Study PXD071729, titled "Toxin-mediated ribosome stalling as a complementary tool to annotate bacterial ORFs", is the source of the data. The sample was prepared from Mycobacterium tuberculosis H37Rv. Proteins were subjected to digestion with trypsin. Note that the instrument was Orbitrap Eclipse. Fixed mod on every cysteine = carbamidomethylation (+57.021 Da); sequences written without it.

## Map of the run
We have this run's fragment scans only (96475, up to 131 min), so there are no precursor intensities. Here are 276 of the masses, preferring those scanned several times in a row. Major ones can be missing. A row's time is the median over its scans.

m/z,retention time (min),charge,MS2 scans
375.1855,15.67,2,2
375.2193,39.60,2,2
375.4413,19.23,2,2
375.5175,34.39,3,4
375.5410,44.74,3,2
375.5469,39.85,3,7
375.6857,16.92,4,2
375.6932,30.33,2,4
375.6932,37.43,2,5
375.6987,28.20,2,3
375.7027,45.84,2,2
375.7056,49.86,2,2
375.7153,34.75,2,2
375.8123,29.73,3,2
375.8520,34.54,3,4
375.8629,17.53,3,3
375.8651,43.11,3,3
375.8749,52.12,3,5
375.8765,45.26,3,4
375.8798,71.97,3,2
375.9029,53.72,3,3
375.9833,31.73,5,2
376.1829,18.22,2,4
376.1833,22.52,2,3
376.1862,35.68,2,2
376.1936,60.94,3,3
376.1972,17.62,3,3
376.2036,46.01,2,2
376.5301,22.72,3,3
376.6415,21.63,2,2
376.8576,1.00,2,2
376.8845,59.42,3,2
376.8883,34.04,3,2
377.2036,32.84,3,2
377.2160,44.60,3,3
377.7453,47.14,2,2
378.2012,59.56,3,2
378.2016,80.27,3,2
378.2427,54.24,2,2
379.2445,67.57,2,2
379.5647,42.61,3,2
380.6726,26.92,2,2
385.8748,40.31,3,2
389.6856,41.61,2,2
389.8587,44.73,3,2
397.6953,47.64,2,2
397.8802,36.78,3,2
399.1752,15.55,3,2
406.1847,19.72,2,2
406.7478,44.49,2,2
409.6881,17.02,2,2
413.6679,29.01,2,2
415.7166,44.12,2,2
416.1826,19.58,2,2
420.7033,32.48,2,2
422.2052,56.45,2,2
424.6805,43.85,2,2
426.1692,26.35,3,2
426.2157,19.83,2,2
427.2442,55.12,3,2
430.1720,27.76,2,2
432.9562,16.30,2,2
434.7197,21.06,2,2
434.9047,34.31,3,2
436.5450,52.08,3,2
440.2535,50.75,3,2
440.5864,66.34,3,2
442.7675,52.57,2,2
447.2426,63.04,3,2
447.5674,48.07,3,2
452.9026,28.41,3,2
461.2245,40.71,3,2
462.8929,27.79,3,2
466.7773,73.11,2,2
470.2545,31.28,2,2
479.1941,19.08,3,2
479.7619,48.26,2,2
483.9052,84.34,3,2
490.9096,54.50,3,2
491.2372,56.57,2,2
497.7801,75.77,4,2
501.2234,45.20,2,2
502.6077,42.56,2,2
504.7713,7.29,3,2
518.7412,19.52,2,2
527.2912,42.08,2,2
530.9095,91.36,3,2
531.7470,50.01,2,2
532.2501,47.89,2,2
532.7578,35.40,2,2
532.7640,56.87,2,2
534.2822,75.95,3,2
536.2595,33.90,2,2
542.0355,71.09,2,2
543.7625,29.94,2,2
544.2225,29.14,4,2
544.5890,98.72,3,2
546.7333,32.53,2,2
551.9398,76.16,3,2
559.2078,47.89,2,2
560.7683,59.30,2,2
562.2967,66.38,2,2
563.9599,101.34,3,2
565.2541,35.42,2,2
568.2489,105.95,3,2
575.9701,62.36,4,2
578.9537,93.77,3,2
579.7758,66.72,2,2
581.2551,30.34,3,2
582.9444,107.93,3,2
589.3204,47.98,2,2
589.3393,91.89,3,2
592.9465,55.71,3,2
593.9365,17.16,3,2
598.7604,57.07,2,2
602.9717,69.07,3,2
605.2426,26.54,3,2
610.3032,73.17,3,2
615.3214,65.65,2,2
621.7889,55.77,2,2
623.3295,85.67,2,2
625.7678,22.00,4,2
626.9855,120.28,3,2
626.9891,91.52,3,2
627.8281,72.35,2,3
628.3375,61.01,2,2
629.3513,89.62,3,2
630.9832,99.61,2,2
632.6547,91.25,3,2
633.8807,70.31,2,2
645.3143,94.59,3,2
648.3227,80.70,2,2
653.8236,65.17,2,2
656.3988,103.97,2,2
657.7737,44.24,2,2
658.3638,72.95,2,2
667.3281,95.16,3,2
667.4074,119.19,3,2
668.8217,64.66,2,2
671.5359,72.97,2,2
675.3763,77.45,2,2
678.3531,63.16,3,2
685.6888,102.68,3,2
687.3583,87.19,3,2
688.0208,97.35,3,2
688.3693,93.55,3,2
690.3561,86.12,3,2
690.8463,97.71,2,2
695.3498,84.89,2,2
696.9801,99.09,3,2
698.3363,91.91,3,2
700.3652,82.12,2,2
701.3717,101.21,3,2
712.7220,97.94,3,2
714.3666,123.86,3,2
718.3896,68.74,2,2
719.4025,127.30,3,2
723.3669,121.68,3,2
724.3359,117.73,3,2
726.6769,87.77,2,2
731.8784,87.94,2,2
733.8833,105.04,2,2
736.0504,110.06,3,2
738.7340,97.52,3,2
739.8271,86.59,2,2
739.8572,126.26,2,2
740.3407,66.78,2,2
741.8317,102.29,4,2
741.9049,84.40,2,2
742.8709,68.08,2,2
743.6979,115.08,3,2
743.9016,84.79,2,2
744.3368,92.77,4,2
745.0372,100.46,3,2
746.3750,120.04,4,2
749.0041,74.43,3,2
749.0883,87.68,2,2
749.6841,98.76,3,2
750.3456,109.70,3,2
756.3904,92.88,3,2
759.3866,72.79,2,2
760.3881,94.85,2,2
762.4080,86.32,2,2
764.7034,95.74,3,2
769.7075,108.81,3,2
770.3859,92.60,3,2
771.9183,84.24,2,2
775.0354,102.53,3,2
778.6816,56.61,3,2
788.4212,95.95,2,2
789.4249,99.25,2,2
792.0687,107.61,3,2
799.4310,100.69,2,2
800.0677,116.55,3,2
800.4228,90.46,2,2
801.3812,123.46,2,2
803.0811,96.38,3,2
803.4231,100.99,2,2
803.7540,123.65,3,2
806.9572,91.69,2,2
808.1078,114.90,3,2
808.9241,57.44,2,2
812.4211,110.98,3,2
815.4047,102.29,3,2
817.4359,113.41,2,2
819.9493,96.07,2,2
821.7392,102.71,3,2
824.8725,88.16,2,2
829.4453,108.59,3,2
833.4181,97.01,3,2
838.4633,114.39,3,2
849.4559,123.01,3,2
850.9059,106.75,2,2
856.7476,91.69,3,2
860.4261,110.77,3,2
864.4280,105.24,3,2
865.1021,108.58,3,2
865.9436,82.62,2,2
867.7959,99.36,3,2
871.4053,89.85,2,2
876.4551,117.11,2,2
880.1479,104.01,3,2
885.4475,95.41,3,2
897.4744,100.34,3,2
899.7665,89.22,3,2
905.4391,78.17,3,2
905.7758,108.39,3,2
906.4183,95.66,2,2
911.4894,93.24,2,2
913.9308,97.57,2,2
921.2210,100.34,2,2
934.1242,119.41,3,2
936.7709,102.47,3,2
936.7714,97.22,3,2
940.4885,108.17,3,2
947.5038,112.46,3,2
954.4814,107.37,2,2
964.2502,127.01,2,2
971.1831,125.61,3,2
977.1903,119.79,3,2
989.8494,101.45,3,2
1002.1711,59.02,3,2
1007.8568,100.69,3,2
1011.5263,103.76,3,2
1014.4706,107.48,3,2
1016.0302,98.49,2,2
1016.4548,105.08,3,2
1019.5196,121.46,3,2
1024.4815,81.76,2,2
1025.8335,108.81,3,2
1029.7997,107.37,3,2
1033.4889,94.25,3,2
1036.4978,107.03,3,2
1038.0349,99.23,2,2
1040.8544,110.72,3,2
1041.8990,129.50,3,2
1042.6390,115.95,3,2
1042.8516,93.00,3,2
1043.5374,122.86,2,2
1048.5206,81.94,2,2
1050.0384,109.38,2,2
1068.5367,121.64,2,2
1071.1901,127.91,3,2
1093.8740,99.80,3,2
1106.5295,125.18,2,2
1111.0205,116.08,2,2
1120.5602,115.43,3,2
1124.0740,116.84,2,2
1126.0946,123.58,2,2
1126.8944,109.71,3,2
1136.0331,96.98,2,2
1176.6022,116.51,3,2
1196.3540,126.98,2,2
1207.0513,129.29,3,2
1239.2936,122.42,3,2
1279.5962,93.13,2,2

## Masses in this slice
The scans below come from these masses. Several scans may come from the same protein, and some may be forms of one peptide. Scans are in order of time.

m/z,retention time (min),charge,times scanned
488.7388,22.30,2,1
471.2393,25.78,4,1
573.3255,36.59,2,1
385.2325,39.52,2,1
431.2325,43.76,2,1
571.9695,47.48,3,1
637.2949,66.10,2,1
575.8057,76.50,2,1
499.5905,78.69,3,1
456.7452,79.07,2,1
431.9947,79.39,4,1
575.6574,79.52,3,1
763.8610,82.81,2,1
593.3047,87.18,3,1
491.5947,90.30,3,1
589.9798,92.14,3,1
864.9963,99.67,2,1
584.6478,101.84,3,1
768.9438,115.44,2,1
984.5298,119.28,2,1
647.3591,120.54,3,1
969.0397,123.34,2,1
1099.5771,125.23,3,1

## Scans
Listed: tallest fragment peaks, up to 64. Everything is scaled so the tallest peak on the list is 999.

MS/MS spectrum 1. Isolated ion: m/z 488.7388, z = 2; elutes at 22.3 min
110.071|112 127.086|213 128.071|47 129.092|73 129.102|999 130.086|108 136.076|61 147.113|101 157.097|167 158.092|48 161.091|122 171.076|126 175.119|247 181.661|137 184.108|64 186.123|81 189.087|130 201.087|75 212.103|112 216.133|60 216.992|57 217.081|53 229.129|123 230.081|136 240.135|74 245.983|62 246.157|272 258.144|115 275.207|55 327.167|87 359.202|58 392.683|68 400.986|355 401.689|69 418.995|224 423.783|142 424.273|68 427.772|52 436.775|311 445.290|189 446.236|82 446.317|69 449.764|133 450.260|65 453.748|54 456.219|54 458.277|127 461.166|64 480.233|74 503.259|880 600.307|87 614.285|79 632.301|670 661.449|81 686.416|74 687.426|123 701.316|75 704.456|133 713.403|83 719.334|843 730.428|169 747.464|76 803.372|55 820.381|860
Fragment assignments:
ion	m/z
y1 +R	175.12
y2 +A	246.16
y4 +AE	446.24
y5 +G	503.26
y6 +E	632.30
y7 +S	719.33
y8 +T	820.38
b2 +GV	157.10
b3 +T	258.14
y1-NH3	158.09
y2-NH3	229.13
y6-H2O	614.29
y7-H2O	701.32
y8-H2O²⁺	401.69
b3-H2O	240.14
b4-H2O	327.17
a2	129.10
int TS-CO	161.09
int TS-H2O	171.08
int TS	189.09
int AE	201.09
int SE	217.08
Possible sequences: {"GVTSEGAEAR": "99%"}
From: Probable PhiRv1 phage protein (Rv1576c, O06614)

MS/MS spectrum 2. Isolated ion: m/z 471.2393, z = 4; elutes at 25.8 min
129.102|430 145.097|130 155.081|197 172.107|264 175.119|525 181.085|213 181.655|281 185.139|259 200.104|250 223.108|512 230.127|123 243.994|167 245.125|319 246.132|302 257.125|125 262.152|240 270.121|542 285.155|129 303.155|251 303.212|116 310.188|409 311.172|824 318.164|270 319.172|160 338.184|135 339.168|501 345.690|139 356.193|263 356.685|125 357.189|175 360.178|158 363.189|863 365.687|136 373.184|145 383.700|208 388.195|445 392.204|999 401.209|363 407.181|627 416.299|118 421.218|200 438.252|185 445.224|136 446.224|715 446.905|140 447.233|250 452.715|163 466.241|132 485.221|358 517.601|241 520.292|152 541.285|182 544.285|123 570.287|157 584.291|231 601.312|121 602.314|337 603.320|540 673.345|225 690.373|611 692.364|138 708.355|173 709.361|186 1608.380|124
Fragment assignments: no ion series assigned
Possible sequences: unassigned

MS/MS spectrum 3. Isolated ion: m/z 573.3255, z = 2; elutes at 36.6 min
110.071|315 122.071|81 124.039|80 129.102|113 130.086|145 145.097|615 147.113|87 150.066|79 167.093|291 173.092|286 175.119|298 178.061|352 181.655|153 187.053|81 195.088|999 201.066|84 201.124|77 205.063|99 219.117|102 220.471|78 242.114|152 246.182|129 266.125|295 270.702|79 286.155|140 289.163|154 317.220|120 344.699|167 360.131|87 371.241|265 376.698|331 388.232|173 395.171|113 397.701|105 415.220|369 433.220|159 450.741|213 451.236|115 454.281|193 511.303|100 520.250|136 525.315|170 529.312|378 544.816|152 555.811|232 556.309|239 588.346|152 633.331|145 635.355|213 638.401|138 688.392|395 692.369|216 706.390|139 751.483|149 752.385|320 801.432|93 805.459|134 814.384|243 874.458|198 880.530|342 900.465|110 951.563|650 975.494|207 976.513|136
Fragment assignments:
ion	m/z
y1 +K	147.11
y2 +V	246.18
y3 +A	317.22
y4 +H	454.28
y5 +A	525.32
y6 +I	638.40
y7 +L	751.48
y8 +E	880.53
y9 +A	951.56
y10²⁺ +H	544.82
b2 +GH	195.09
b3 +A	266.13
b4 +E	395.17
b7 +LIA	692.37
b8²⁺ +H	415.22
b9 +A	900.47
b9²⁺	450.74
y1-H2O	129.10
y1-NH3	130.09
a2	167.09
Imm-H	110.07
Possible sequences: {"GHAELIAHAVK": "99%"}
From: Riboflavin biosynthesis protein (ribF, I6X5C9)

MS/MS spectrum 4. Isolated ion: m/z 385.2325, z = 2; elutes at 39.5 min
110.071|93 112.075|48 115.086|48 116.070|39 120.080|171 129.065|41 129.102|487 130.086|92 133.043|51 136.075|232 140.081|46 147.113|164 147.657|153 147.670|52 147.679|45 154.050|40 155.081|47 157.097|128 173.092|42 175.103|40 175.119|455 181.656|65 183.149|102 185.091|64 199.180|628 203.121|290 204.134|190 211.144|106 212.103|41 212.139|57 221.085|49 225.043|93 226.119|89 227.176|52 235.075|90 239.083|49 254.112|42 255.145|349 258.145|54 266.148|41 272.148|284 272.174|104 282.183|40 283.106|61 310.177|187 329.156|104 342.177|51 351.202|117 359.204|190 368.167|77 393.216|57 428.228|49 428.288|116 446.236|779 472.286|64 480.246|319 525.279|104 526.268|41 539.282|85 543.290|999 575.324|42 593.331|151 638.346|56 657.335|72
Fragment assignments:
ion	m/z
y1 +R	175.12
y2 +P	272.17
y3 +S	359.20
y4 +S	446.24
y5 +P	543.29
y5²⁺	272.15
b2 +LL	227.18
y2-NH3	255.15
y3-NH3	342.18
y4-H2O	428.23
y5-H2O	525.28
y5-NH3	526.27
a2	199.18
int PS-CO	157.10
int LP-CO	183.15
int PS	185.09
int LP	211.14
Possible sequences: {"LLPSSPR": "99%"}
From: Probable O-methyltransferase Omt (omt, O06551)

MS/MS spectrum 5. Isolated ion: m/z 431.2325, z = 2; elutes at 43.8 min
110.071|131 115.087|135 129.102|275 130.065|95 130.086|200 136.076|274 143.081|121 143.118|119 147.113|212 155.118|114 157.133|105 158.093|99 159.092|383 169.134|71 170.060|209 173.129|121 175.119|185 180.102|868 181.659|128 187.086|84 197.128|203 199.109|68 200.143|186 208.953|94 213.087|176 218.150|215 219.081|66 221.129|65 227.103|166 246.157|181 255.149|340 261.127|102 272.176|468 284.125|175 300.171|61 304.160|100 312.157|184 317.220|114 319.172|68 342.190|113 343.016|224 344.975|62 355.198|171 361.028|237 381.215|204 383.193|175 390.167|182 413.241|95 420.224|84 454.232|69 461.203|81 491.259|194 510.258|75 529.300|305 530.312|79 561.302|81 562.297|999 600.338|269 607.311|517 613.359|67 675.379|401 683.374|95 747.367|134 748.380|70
Fragment assignments:
ion	m/z
y1 +R	175.12
y3 +GS	319.17
y4 +T	420.22
y5 +A	491.26
y6 +A	562.30
y7 +L	675.38
b2 +WL	300.17
y1-NH3	158.09
a2	272.18
Imm-W	159.09
Possible sequences: {"WLAATGSR": "99%"}
From: Probable PhiRv1 phage protein (Rv1576c, O06614)
Likely also present: LM(+15.99)APDVAK (2+, m/z 430.73): y1 147.11, y2 218.15, b2 261.13, y3 317.22, y5 529.30, y6 600.34, y7 747.37

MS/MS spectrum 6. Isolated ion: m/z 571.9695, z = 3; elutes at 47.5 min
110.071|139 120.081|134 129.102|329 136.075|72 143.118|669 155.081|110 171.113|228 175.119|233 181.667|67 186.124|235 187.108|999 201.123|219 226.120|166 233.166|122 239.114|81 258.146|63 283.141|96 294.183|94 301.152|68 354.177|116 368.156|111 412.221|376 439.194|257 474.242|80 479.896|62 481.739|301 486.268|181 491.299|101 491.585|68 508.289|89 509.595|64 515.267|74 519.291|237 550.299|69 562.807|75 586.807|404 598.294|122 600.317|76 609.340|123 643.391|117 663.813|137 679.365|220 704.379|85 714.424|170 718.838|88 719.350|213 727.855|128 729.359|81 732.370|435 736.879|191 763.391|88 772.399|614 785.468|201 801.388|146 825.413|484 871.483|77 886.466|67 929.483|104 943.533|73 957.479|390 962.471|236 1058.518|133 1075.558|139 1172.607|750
Fragment assignments:
ion	m/z
y1 +R	175.12
y4 +GYL	508.29
y5 +T	609.34
y7 +SE	825.41
y8 +H	962.47
y8²⁺	481.74
y9 +L	1075.56
y10 +P	1172.61
y10²⁺	586.81
y12²⁺ +GK	679.37
y13²⁺ +D	736.88
y13³⁺	491.59
y14²⁺ +A	772.40
y14³⁺	515.27
b2 +AV	171.11
y14-H2O²⁺	763.39
b9-H2O	871.48
a2	143.12
int GK	186.12
int DGK	301.15
Imm-H	110.07
Imm-Y	136.08
Possible sequences: {"AVADGKPLHSETGYLR": "99%"}
From: Peroxynitrite isomerase 1 (Rv2717c, P9WFG7)
Likely also present: THEAPPVPGAPA (2+, m/z 572.29): y2 187.11, b2 239.11, y3 258.15, b3 368.16, y5 412.22, b4 439.19, b7 732.37, b10 957.48

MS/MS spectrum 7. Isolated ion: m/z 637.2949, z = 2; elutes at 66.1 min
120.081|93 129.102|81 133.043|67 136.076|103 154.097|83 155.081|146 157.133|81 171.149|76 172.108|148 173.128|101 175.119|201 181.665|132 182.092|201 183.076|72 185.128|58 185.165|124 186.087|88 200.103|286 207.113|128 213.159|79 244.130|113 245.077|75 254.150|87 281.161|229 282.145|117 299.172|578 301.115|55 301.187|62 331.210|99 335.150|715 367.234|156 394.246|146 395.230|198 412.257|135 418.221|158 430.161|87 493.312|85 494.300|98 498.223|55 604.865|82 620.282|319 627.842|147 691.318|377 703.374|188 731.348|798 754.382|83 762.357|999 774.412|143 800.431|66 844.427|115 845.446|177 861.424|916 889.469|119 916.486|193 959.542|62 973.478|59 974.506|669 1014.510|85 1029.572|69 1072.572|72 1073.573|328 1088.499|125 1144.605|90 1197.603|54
Fragment assignments:
ion	m/z
y1 +R	175.12
y3 +WG	418.22
y6 +PTD	731.35
y7 +I	844.43
y8 +E	973.48
y9 +D	1088.50
b2 +GQ	186.09
b3 +D	301.12
b4 +E	430.16
Possible sequences: {"GQDEIPTDWGR": "90%"}
From: Riboflavin biosynthesis protein (ribF, I6X5C9)
Likely also present: QAVIVAAGLDCR (2+, m/z 636.84): b2 200.10, b3 299.17, y2 335.15, b4 412.26, y5 620.28, y6 691.32, y7 762.36, y8 861.42, y9 974.51, y10 1073.57

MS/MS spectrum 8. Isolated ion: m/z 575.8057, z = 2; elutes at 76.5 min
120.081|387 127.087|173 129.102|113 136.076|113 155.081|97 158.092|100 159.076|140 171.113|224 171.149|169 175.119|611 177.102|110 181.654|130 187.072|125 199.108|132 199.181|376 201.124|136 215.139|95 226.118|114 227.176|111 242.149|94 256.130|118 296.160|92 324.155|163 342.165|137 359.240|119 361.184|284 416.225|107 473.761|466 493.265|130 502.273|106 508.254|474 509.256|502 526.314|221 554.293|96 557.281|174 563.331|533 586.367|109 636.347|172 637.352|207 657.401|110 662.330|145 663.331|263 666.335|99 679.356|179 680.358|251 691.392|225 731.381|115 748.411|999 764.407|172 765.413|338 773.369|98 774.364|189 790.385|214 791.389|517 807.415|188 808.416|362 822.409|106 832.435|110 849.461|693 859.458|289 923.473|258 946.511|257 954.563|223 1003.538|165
Fragment assignments:
ion	m/z
y1 +R	175.12
y3 +AL	359.24
y5 +GF	563.33
y6 +Q	691.39
y7 +G	748.41
y8 +T	849.46
y9 +P	946.51
y9²⁺	473.76
y10 +G	1003.54
y10²⁺	502.27
y1-NH3	158.09
y7-NH3	731.38
y8-NH3	832.44
y8-H2O²⁺	416.23
y10-H2O²⁺	493.27
b8-H2O	774.36
a2	177.10
int GPT	256.13
Imm-F	120.08
Possible sequences: {"FGPTGQGFALR": "99%"}
From: Probable O-methyltransferase Omt (omt, O06551)

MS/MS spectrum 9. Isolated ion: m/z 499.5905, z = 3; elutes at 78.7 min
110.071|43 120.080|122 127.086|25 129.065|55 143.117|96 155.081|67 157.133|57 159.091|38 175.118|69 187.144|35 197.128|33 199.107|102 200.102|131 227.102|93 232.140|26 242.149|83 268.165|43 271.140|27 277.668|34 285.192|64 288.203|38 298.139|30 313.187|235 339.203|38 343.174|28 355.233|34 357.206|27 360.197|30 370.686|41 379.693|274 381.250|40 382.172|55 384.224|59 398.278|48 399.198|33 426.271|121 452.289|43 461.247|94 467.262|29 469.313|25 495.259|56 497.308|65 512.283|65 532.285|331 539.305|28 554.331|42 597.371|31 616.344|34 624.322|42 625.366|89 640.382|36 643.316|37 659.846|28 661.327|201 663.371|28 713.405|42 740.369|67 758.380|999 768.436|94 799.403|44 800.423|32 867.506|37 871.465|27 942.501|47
Fragment assignments:
ion	m/z
y6	616.34
y7 +P	713.41
y7²⁺	357.21
y8 +S	800.42
Imm-H	110.07
Imm-F	120.08
Possible sequences: {"FPSLHDSPPMLAGK": "60%", "AGAALDYSALYPAGR selected as M+1": "5%"}
From: Probable PhiRv1 phage protein (Rv1576c, O06614), if the peptide is right

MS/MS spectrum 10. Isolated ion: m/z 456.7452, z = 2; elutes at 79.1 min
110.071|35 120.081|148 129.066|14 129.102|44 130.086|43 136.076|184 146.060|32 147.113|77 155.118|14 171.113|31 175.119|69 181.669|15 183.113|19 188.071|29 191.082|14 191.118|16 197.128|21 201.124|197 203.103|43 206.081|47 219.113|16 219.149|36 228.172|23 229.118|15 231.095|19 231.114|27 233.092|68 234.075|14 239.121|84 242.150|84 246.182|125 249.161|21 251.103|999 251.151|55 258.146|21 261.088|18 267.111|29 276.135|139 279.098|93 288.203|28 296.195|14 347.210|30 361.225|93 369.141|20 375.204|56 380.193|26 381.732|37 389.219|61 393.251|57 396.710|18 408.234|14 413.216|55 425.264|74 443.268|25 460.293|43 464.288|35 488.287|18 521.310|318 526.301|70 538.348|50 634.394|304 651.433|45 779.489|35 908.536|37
Fragment assignments:
ion	m/z
y1 +K	147.11
y2 +V	246.18
y3 +F	393.25
y4 +A	464.29
y5 +G	521.31
y6 +L	634.39
b2 +DY	279.10
y1-H2O	129.10
y1-NH3	130.09
y2-H2O	228.17
b2-H2O	261.09
a2	251.10
int GA	129.07
int LG	171.11
int AF-CO	191.12
int AF	219.11
int LGA	242.15
int GAF	276.14
int GAFV	375.20
int LGAF	389.22
Imm-F	120.08
Imm-Y	136.08
Possible sequences: {"DYLGAFVK": "99%"}
From: Probable PhiRv1 phage protein (Rv1576c, O06614)
Likely also present: DLTEEQLIHLR (3+, m/z 456.25): y1 175.12, b2 229.12, y2 288.20, y3 425.26, y4 538.35, y5 651.43, y6 779.49, y7 908.54

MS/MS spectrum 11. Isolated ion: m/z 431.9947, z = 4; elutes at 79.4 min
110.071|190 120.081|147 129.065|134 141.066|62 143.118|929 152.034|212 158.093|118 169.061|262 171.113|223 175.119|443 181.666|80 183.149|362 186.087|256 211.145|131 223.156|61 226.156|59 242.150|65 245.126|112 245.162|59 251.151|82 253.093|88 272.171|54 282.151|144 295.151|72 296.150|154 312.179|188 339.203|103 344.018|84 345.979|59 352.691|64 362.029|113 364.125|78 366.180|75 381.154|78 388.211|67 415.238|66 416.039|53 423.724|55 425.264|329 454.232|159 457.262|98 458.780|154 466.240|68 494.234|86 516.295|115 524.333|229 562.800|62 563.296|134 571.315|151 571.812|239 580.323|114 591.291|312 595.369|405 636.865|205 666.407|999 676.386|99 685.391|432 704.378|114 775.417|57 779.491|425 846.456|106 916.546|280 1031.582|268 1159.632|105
Fragment assignments:
ion	m/z
y1 +R	175.12
y2 +H	312.18
y3 +L	425.26
y4 +V	524.33
y5 +A	595.37
y6 +A	666.41
y7 +L	779.49
y8 +H	916.55
y8²⁺	458.78
y9 +D	1031.58
y9²⁺	516.30
y10 +Q	1159.63
y10²⁺	580.32
y11²⁺ +L	636.87
y12²⁺ +P	685.39
y12³⁺	457.26
b2 +AV	171.11
y1-NH3	158.09
y2-NH3	295.15
y10-H2O²⁺	571.32
y10-NH3²⁺	571.81
b7-H2O	676.39
a2	143.12
int PL-CO	183.15
int GQ	186.09
int PL	211.15
int HL-CO	223.16
int LQ	242.15
int HL	251.15
int DH	253.09
int QPL	339.20
int DHL	366.18
int QDH	381.15
int PLQD	454.23
int LQDH	494.23
int PLQDH	591.29
int PLQDHL	704.38
Imm-H	110.07
Possible sequences: {"AVGQPLQDHLAAVLHR": "99%"}
From: Peroxynitrite isomerase 1 (Rv2717c, P9WFG7)

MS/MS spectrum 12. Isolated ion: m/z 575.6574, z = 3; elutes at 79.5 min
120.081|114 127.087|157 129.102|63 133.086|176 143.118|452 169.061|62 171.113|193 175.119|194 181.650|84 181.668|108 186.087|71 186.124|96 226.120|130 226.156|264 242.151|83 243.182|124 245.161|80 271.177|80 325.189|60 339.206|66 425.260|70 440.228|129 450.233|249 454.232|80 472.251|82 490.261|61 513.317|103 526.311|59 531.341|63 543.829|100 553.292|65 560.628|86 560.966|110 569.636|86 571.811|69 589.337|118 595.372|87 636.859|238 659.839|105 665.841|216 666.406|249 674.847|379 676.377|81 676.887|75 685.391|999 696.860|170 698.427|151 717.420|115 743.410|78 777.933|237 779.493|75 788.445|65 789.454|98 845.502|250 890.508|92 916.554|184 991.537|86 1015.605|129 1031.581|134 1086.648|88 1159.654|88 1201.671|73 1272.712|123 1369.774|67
The same neutral mass as scan 11, at another charge and at about the same time. Shared peaks include scan 11's y5, y6, y7, y8, y9, y10, y11²⁺ and y12²⁺.
Fragment assignments:
ion	m/z
y1 +R	175.12
y3 +LH	425.26
y5 +AV	595.37
y6 +A	666.41
y7 +L	779.49
y8 +H	916.55
y9 +D	1031.58
y10 +Q	1159.65
y11 +L	1272.71
y11²⁺	636.86
y12 +P	1369.77
y12²⁺	685.39
y14²⁺ +GQ	777.93
b2 +AV	171.11
y6-NH3²⁺	325.19
y10-NH3²⁺	571.81
y12-NH3²⁺	676.89
b7-H2O	676.38
a2	143.12
int GQ	186.09
int QP	226.12
int LQ	242.15
int QPL	339.21
int PLQD	454.23
Possible sequences: {"AVGQPLQDHLAAVLHR": "99%"}
From: Peroxynitrite isomerase 1 (Rv2717c, P9WFG7)

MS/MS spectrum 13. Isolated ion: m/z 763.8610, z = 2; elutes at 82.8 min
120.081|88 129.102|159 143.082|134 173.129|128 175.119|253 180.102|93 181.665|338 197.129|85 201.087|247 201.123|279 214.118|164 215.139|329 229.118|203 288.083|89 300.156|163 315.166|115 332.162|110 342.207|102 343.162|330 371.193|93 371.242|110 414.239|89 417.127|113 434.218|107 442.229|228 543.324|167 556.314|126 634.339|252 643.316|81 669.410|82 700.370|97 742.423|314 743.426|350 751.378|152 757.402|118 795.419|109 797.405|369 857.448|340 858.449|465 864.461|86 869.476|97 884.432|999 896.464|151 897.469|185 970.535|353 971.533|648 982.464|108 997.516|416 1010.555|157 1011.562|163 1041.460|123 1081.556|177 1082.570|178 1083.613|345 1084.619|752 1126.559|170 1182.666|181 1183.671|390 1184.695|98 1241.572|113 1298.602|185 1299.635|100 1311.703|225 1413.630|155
Fragment assignments:
ion	m/z
y1 +R	175.12
y3 +QM	434.22
y5 +SL	634.34
y6 +Y	797.41
y7 +S	884.43
y8 +L	997.52
y9 +E	1126.56
y11 +GD	1298.60
y12 +D	1413.63
b2 +ID	229.12
a2	201.12
int DGD	288.08
int DGDE	417.13
Possible sequences: {"IDGDELSYSLQMR": "99%"}
From: Peroxynitrite isomerase 1 (Rv2717c, P9WFG7)
Likely also present: AAAEVLIDQATARPV (2+, m/z 762.92): b2 143.08, b3 214.12, y2 215.14, b4 343.16, y3 371.24, b5 442.23, y5 543.32, y7 742.42, y8 857.45, y9 970.54, y10 1083.61

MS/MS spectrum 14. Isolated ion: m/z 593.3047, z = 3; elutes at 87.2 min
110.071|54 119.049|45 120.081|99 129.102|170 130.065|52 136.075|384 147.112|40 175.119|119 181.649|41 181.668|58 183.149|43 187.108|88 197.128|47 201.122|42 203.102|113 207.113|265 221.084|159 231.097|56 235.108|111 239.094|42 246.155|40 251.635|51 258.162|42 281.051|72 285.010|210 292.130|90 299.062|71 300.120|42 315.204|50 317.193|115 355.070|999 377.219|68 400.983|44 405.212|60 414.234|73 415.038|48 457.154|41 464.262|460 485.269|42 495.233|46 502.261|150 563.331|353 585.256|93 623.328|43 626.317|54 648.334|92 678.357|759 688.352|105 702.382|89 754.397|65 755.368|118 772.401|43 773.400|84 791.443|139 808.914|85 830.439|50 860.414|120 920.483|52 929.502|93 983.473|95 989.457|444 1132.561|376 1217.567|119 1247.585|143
Fragment assignments:
ion	m/z
y1 +R	175.12
y3 +ET	405.21
y4 +P	502.26
y4²⁺	251.64
y6 +SL	702.38
y8 +NL	929.50
b2 +TE	231.10
a2	203.10
Imm-F	120.08
Possible sequences: {"TEFDDIKNLSLPETR": "90%"}
From: Probable PhiRv1 phage protein (Rv1576c, O06614)
Likely also present: YAGIKDPDEIDVFAAR (3+, m/z 593.97): b2 235.11, y2 246.16, b3 292.13, y3 317.19, y4 464.26, y5 563.33, b6 648.33, y6 678.36, y7 791.44, b8 860.41, y8 920.48, b9 989.46, y10 1132.56, b11 1217.57, y11 1247.59

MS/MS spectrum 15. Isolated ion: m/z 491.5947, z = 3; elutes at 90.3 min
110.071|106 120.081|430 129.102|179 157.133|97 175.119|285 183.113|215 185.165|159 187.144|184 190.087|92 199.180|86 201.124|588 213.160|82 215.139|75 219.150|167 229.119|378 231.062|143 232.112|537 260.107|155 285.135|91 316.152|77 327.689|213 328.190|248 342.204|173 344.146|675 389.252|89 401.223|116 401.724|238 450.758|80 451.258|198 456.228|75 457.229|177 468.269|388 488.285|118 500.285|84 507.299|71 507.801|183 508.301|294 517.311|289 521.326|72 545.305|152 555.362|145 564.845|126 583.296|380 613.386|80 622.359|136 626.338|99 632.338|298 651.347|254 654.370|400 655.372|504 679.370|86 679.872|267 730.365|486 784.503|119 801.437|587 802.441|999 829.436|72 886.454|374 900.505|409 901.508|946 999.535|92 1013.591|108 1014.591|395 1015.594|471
Fragment assignments:
ion	m/z
y1 +R	175.12
y4 +GVH	468.27
y5 +D	583.30
y6 +F	730.37
y7 +V	829.44
y8 +G	886.45
y9 +I	999.54
b2 +CV	260.11
b4-H2O	456.23
b6-H2O	626.34
a2	232.11
Imm-H	110.07
Imm-F	120.08
Possible sequences: {"CVLTIGVFDGVHR": "99%"}
From: Riboflavin biosynthesis protein (ribF, I6X5C9)
Likely also present: IDDIIVFHQLTR (3+, m/z 490.61): b2 229.12, b3 344.15, y3 389.25, b4 457.23, y4 517.31, y5 654.37, y6 801.44, y7 900.51, y8 1013.59

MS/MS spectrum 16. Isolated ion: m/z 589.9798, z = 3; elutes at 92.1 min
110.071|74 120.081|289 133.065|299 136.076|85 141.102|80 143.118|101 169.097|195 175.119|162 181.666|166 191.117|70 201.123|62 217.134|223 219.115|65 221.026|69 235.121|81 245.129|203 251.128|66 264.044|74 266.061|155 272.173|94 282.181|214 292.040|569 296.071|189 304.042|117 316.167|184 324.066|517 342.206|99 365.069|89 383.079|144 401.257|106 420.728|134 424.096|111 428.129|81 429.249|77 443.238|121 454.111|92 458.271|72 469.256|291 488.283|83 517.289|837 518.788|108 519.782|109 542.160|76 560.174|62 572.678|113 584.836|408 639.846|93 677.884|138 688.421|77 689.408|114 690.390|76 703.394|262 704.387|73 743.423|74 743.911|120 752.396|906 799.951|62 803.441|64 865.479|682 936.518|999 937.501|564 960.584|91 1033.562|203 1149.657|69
Fragment assignments:
ion	m/z
y1 +R	175.12
y4 +GPN	443.24
y6 +LF	703.39
y7²⁺ +H	420.73
y8 +P	937.50
y8²⁺	469.26
y9²⁺ +V	518.79
y10 +L	1149.66
y11²⁺ +E	639.85
Imm-H	110.07
Imm-F	120.08
Possible sequences: {"VGSM(+15.99)VELVPHLFGPNR": "99%"}
From: Probable PhiRv1 phage protein (Rv1576c, O06614)
Likely also present: FPALYTELAR (2+, m/z 590.82): b2 245.13, b3 316.17, b4 429.25, y4 488.28, y6 752.40, y7 865.48, y8 936.52, y9 1033.56

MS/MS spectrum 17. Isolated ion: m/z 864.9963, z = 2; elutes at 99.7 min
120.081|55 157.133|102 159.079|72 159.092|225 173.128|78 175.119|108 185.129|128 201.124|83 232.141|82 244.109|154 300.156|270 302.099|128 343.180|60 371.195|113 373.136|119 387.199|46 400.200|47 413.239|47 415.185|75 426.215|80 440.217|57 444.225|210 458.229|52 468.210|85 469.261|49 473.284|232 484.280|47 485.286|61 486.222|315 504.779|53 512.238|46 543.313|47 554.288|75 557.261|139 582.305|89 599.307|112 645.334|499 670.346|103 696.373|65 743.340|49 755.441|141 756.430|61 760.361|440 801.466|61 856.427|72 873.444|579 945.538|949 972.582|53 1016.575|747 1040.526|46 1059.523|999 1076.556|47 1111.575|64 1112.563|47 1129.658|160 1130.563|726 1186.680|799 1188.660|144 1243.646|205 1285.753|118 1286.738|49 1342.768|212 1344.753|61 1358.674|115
Fragment assignments:
ion	m/z
y1 +R	175.12
y4 +LNA	473.28
y9	972.58
y11 +SE	1188.66
y13 +GV	1344.75
Possible sequences: {"VALTGVSETALLTLNAR": "90%"}
From: Probable O-methyltransferase Omt (omt, O06551)
Likely also present: LADADLAWLDGDQLGR (2+, m/z 864.93): b2 185.13, y2 232.14, b3 300.16, b4 371.20, b5 486.22, b6 599.31, y6 645.33, b7 670.35, y7 760.36, y8 873.44, y9 1059.52, y10 1130.56, y11 1243.65, y12 1358.67

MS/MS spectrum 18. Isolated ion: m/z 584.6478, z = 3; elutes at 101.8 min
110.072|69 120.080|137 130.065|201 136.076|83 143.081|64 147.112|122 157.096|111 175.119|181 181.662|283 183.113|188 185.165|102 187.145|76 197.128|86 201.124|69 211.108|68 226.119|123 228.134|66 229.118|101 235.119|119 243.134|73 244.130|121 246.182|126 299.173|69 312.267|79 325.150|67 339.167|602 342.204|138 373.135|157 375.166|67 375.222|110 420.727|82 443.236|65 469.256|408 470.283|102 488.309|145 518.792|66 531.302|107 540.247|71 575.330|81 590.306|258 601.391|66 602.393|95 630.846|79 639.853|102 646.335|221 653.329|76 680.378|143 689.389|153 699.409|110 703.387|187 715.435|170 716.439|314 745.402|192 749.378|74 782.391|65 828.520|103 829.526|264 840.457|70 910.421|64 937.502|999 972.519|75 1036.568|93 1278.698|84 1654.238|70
Against scan 16, the neutral mass is about 16.00 Da lighter. Recurring here: that scan's y1, y4, y6, y7²⁺, y8, y8²⁺, y9²⁺ and y11²⁺.
Fragment assignments:
ion	m/z
y1 +R	175.12
y4 +GPN	443.24
y5 +F	590.31
y6 +L	703.39
y7 +H	840.46
y7²⁺	420.73
y8 +P	937.50
y8²⁺	469.26
y9 +V	1036.57
y9²⁺	518.79
y10²⁺ +L	575.33
y11 +E	1278.70
y11²⁺	639.85
y12²⁺ +V	689.39
b2 +VG	157.10
b3 +S	244.13
b4 +M	375.17
y11-H2O²⁺	630.85
y12-H2O²⁺	680.38
b3-H2O	226.12
int VP	197.13
int VE-CO	201.12
int VE-H2O	211.11
int VE	229.12
int PH	235.12
int EL	243.13
int VEL	342.20
Imm-H	110.07
Imm-F	120.08
Possible sequences: {"VGSMVELVPHLFGPNR": "99%"}
From: Probable PhiRv1 phage protein (Rv1576c, O06614)
Likely also present: EPNAQIEQVVDLWGR (3+, m/z 585.30): y4 531.30, y5 646.34, b6 653.33, y6 745.40

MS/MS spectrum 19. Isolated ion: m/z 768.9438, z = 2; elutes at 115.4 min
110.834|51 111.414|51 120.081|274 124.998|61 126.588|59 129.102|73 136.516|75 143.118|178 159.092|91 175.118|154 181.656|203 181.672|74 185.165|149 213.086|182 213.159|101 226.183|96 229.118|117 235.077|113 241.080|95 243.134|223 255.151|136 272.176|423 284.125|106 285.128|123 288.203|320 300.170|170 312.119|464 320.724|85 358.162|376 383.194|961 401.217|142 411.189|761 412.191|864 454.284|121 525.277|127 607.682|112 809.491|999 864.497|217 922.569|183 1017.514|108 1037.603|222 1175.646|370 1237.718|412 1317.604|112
Fragment assignments:
ion	m/z
y1 +R	175.12
y2 +L	288.20
y7	809.49
y8 +L	922.57
y9 +D	1037.60
y11 +TV	1237.72
b2 +WL	300.17
b3 +T	401.22
a2	272.18
Imm-W	159.09
Possible sequences: {"WLTVDLPPIVDLR": "99%"}
From: Probable O-methyltransferase Omt (omt, O06551)

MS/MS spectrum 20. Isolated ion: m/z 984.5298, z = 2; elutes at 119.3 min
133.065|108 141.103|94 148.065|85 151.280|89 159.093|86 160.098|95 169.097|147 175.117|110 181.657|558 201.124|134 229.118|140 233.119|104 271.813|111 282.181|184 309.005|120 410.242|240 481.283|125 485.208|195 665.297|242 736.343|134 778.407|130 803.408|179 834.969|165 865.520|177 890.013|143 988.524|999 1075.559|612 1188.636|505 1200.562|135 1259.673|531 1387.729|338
Fragment assignments:
ion	m/z
y1 +R	175.12
y6	665.30
y9 +PLL	988.52
y10 +S	1075.56
y11 +L	1188.64
y12 +A	1259.67
y13 +Q	1387.73
y16²⁺ +PAL	834.97
b2 +DL	229.12
a2	201.12
int AP-CO	141.10
int AP	169.10
int LAP	282.18
int PALQ	410.24
Imm-W	159.09
Possible sequences: {"DLAPALQALSPLLGSW(+31.99)AGR": "80%"}
From: Peroxynitrite isomerase 1 (Rv2717c, P9WFG7), if the peptide is right

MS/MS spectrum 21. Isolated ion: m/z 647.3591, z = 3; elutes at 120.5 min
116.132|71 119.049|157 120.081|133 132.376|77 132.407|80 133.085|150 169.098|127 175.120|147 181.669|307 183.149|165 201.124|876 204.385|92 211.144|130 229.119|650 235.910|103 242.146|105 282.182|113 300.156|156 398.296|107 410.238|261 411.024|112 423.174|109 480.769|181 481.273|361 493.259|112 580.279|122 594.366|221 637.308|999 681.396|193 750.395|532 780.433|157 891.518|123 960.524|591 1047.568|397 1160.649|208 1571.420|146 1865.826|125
Fragment assignments:
ion	m/z
y1 +R	175.12
y4 +W(+3.99)AG	493.26
y5 +S	580.28
y6 +G	637.31
y7 +L	750.40
y9 +PL	960.52
y9²⁺	480.77
y10 +S	1047.57
y11 +L	1160.65
b2 +DL	229.12
b3 +A	300.16
b8	780.43
a2	201.12
int AP	169.10
int PL-CO	183.15
int PL	211.14
int LAP	282.18
int PALQAL	594.37
Possible sequences: {"DLAPALQALSPLLGSW(+3.99)AGR": "85%"}
From: Peroxynitrite isomerase 1 (Rv2717c, P9WFG7)

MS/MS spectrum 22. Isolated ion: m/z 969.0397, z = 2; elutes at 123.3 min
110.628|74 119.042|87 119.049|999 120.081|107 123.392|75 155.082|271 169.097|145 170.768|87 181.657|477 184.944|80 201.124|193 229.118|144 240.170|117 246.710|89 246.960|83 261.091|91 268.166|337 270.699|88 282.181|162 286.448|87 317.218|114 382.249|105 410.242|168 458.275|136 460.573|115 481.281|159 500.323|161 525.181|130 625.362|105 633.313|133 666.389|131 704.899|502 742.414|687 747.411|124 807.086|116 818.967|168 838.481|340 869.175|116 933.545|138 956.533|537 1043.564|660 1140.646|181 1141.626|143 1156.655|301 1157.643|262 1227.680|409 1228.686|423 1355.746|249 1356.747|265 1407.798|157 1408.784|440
Fragment assignments:
ion	m/z
y6	633.31
y9 +PLL	956.53
y10 +S	1043.56
y11 +L	1156.66
y12 +A	1227.68
y13 +Q	1355.75
y16²⁺ +PAL	818.97
b2 +DL	229.12
a2	201.12
int LAP	282.18
int PALQ	410.24
int PALQA	481.28
y12 M+1	1228.69
y13 M+1	1356.75
Possible sequences: {"DLAPALQALSPLLGSWAGR selected as M+1": "90%"}
From: Peroxynitrite isomerase 1 (Rv2717c, P9WFG7)

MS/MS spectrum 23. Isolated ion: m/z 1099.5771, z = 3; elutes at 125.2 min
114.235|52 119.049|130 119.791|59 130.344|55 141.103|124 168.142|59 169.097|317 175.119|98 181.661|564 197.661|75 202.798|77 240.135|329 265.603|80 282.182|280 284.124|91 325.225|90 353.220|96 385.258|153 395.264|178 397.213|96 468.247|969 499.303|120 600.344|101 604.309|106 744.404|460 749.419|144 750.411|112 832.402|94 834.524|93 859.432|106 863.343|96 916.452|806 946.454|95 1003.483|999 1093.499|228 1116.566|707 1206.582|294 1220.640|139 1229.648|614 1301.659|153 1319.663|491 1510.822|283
Fragment assignments:
ion	m/z
y1 +R	175.12
y3 +PI	385.26
y4 +N	499.30
y5 +T	600.34
y7 +GS	744.40
y8 +D	859.43
y9 +G	916.45
y10 +S	1003.48
y11 +L	1116.57
y12 +L	1229.65
y15 +PAI	1510.82
b8	832.40
b11 +GGF	1093.50
b12 +L	1206.58
b13 +I	1319.66
b13-H2O	1301.66
int PA-CO	141.10
int PA	169.10
int PAA	240.14
int IPA	282.18
int DPA	284.12
int IPAA	353.22
int LIPA	395.26
int PAALD	468.25
Possible sequences: {"AM(+15.99)GLVDTQGGFLIPAALDPAILLSGDGSTNPIR": "90%"}
From: Probable PhiRv1 phage protein (Rv1576c, O06614)

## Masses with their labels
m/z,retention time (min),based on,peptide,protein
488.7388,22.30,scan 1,GVTSEGAEAR,Probable PhiRv1 phage protein (O06614)
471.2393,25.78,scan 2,not assigned,-
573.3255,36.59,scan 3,GHAELIAHAVK,ribF
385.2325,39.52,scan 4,LLPSSPR,omt
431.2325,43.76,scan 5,WLAATGSR,Probable PhiRv1 phage protein (O06614)
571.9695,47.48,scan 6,AVADGKPLHSETGYLR,Rv2717c
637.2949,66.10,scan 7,GQDEIPTDWGR,ribF
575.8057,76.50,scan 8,FGPTGQGFALR,omt
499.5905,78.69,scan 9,FPSLHDSPPMLAGK (uncertain),"Probable PhiRv1 phage protein (O06614), if the peptide is right"
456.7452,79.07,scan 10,DYLGAFVK,Probable PhiRv1 phage protein (O06614)
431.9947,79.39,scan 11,AVGQPLQDHLAAVLHR,Rv2717c
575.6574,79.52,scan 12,AVGQPLQDHLAAVLHR,Rv2717c
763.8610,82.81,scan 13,IDGDELSYSLQMR,Rv2717c
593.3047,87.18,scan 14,TEFDDIKNLSLPETR,Probable PhiRv1 phage protein (O06614)
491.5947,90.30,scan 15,CVLTIGVFDGVHR,ribF
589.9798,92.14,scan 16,VGSM(+15.99)VELVPHLFGPNR,Probable PhiRv1 phage protein (O06614)
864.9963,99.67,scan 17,VALTGVSETALLTLNAR,omt
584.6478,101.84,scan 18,VGSMVELVPHLFGPNR,Probable PhiRv1 phage protein (O06614)
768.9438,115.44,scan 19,WLTVDLPPIVDLR,omt
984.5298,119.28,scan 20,DLAPALQALSPLLGSW(+31.99)AGR (uncertain),"Rv2717c, if the peptide is right"
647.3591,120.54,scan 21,DLAPALQALSPLLGSW(+3.99)AGR,Rv2717c
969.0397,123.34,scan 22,DLAPALQALSPLLGSWAGR selected as M+1,Rv2717c
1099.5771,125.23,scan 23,AM(+15.99)GLVDTQGGFLIPAALDPAILLSGDGSTNPIR,Probable PhiRv1 phage protein (O06614)

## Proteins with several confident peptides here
- Scans 1, 5, 10, 14, 16, 18 and 23: 6 peptides of Probable PhiRv1 phage protein (Rv1576c, O06614). These scans cover residues 2-16, 135-150, 182-214, 229-238 and 425-440 of its 473 residues. Scan 9 may belong here too.
- Scans 3, 7 and 15: 3 peptides of Riboflavin biosynthesis protein (ribF, I6X5C9). These scans cover residues 13-47 of its 331 residues.
- Scans 4, 8, 17 and 19: 4 peptides of Probable O-methyltransferase Omt (omt, O06551). These scans cover residues 11-27, 57-67, 112-124 and 127-133 of its 282 residues.
- Scans 6, 11, 12, 13, 21 and 22: 4 peptides of Peroxynitrite isomerase 1 (Rv2717c, P9WFG7). These scans cover residues 4-22, 57-72 and 134-162 of its 164 residues. Scan 20 may belong here too.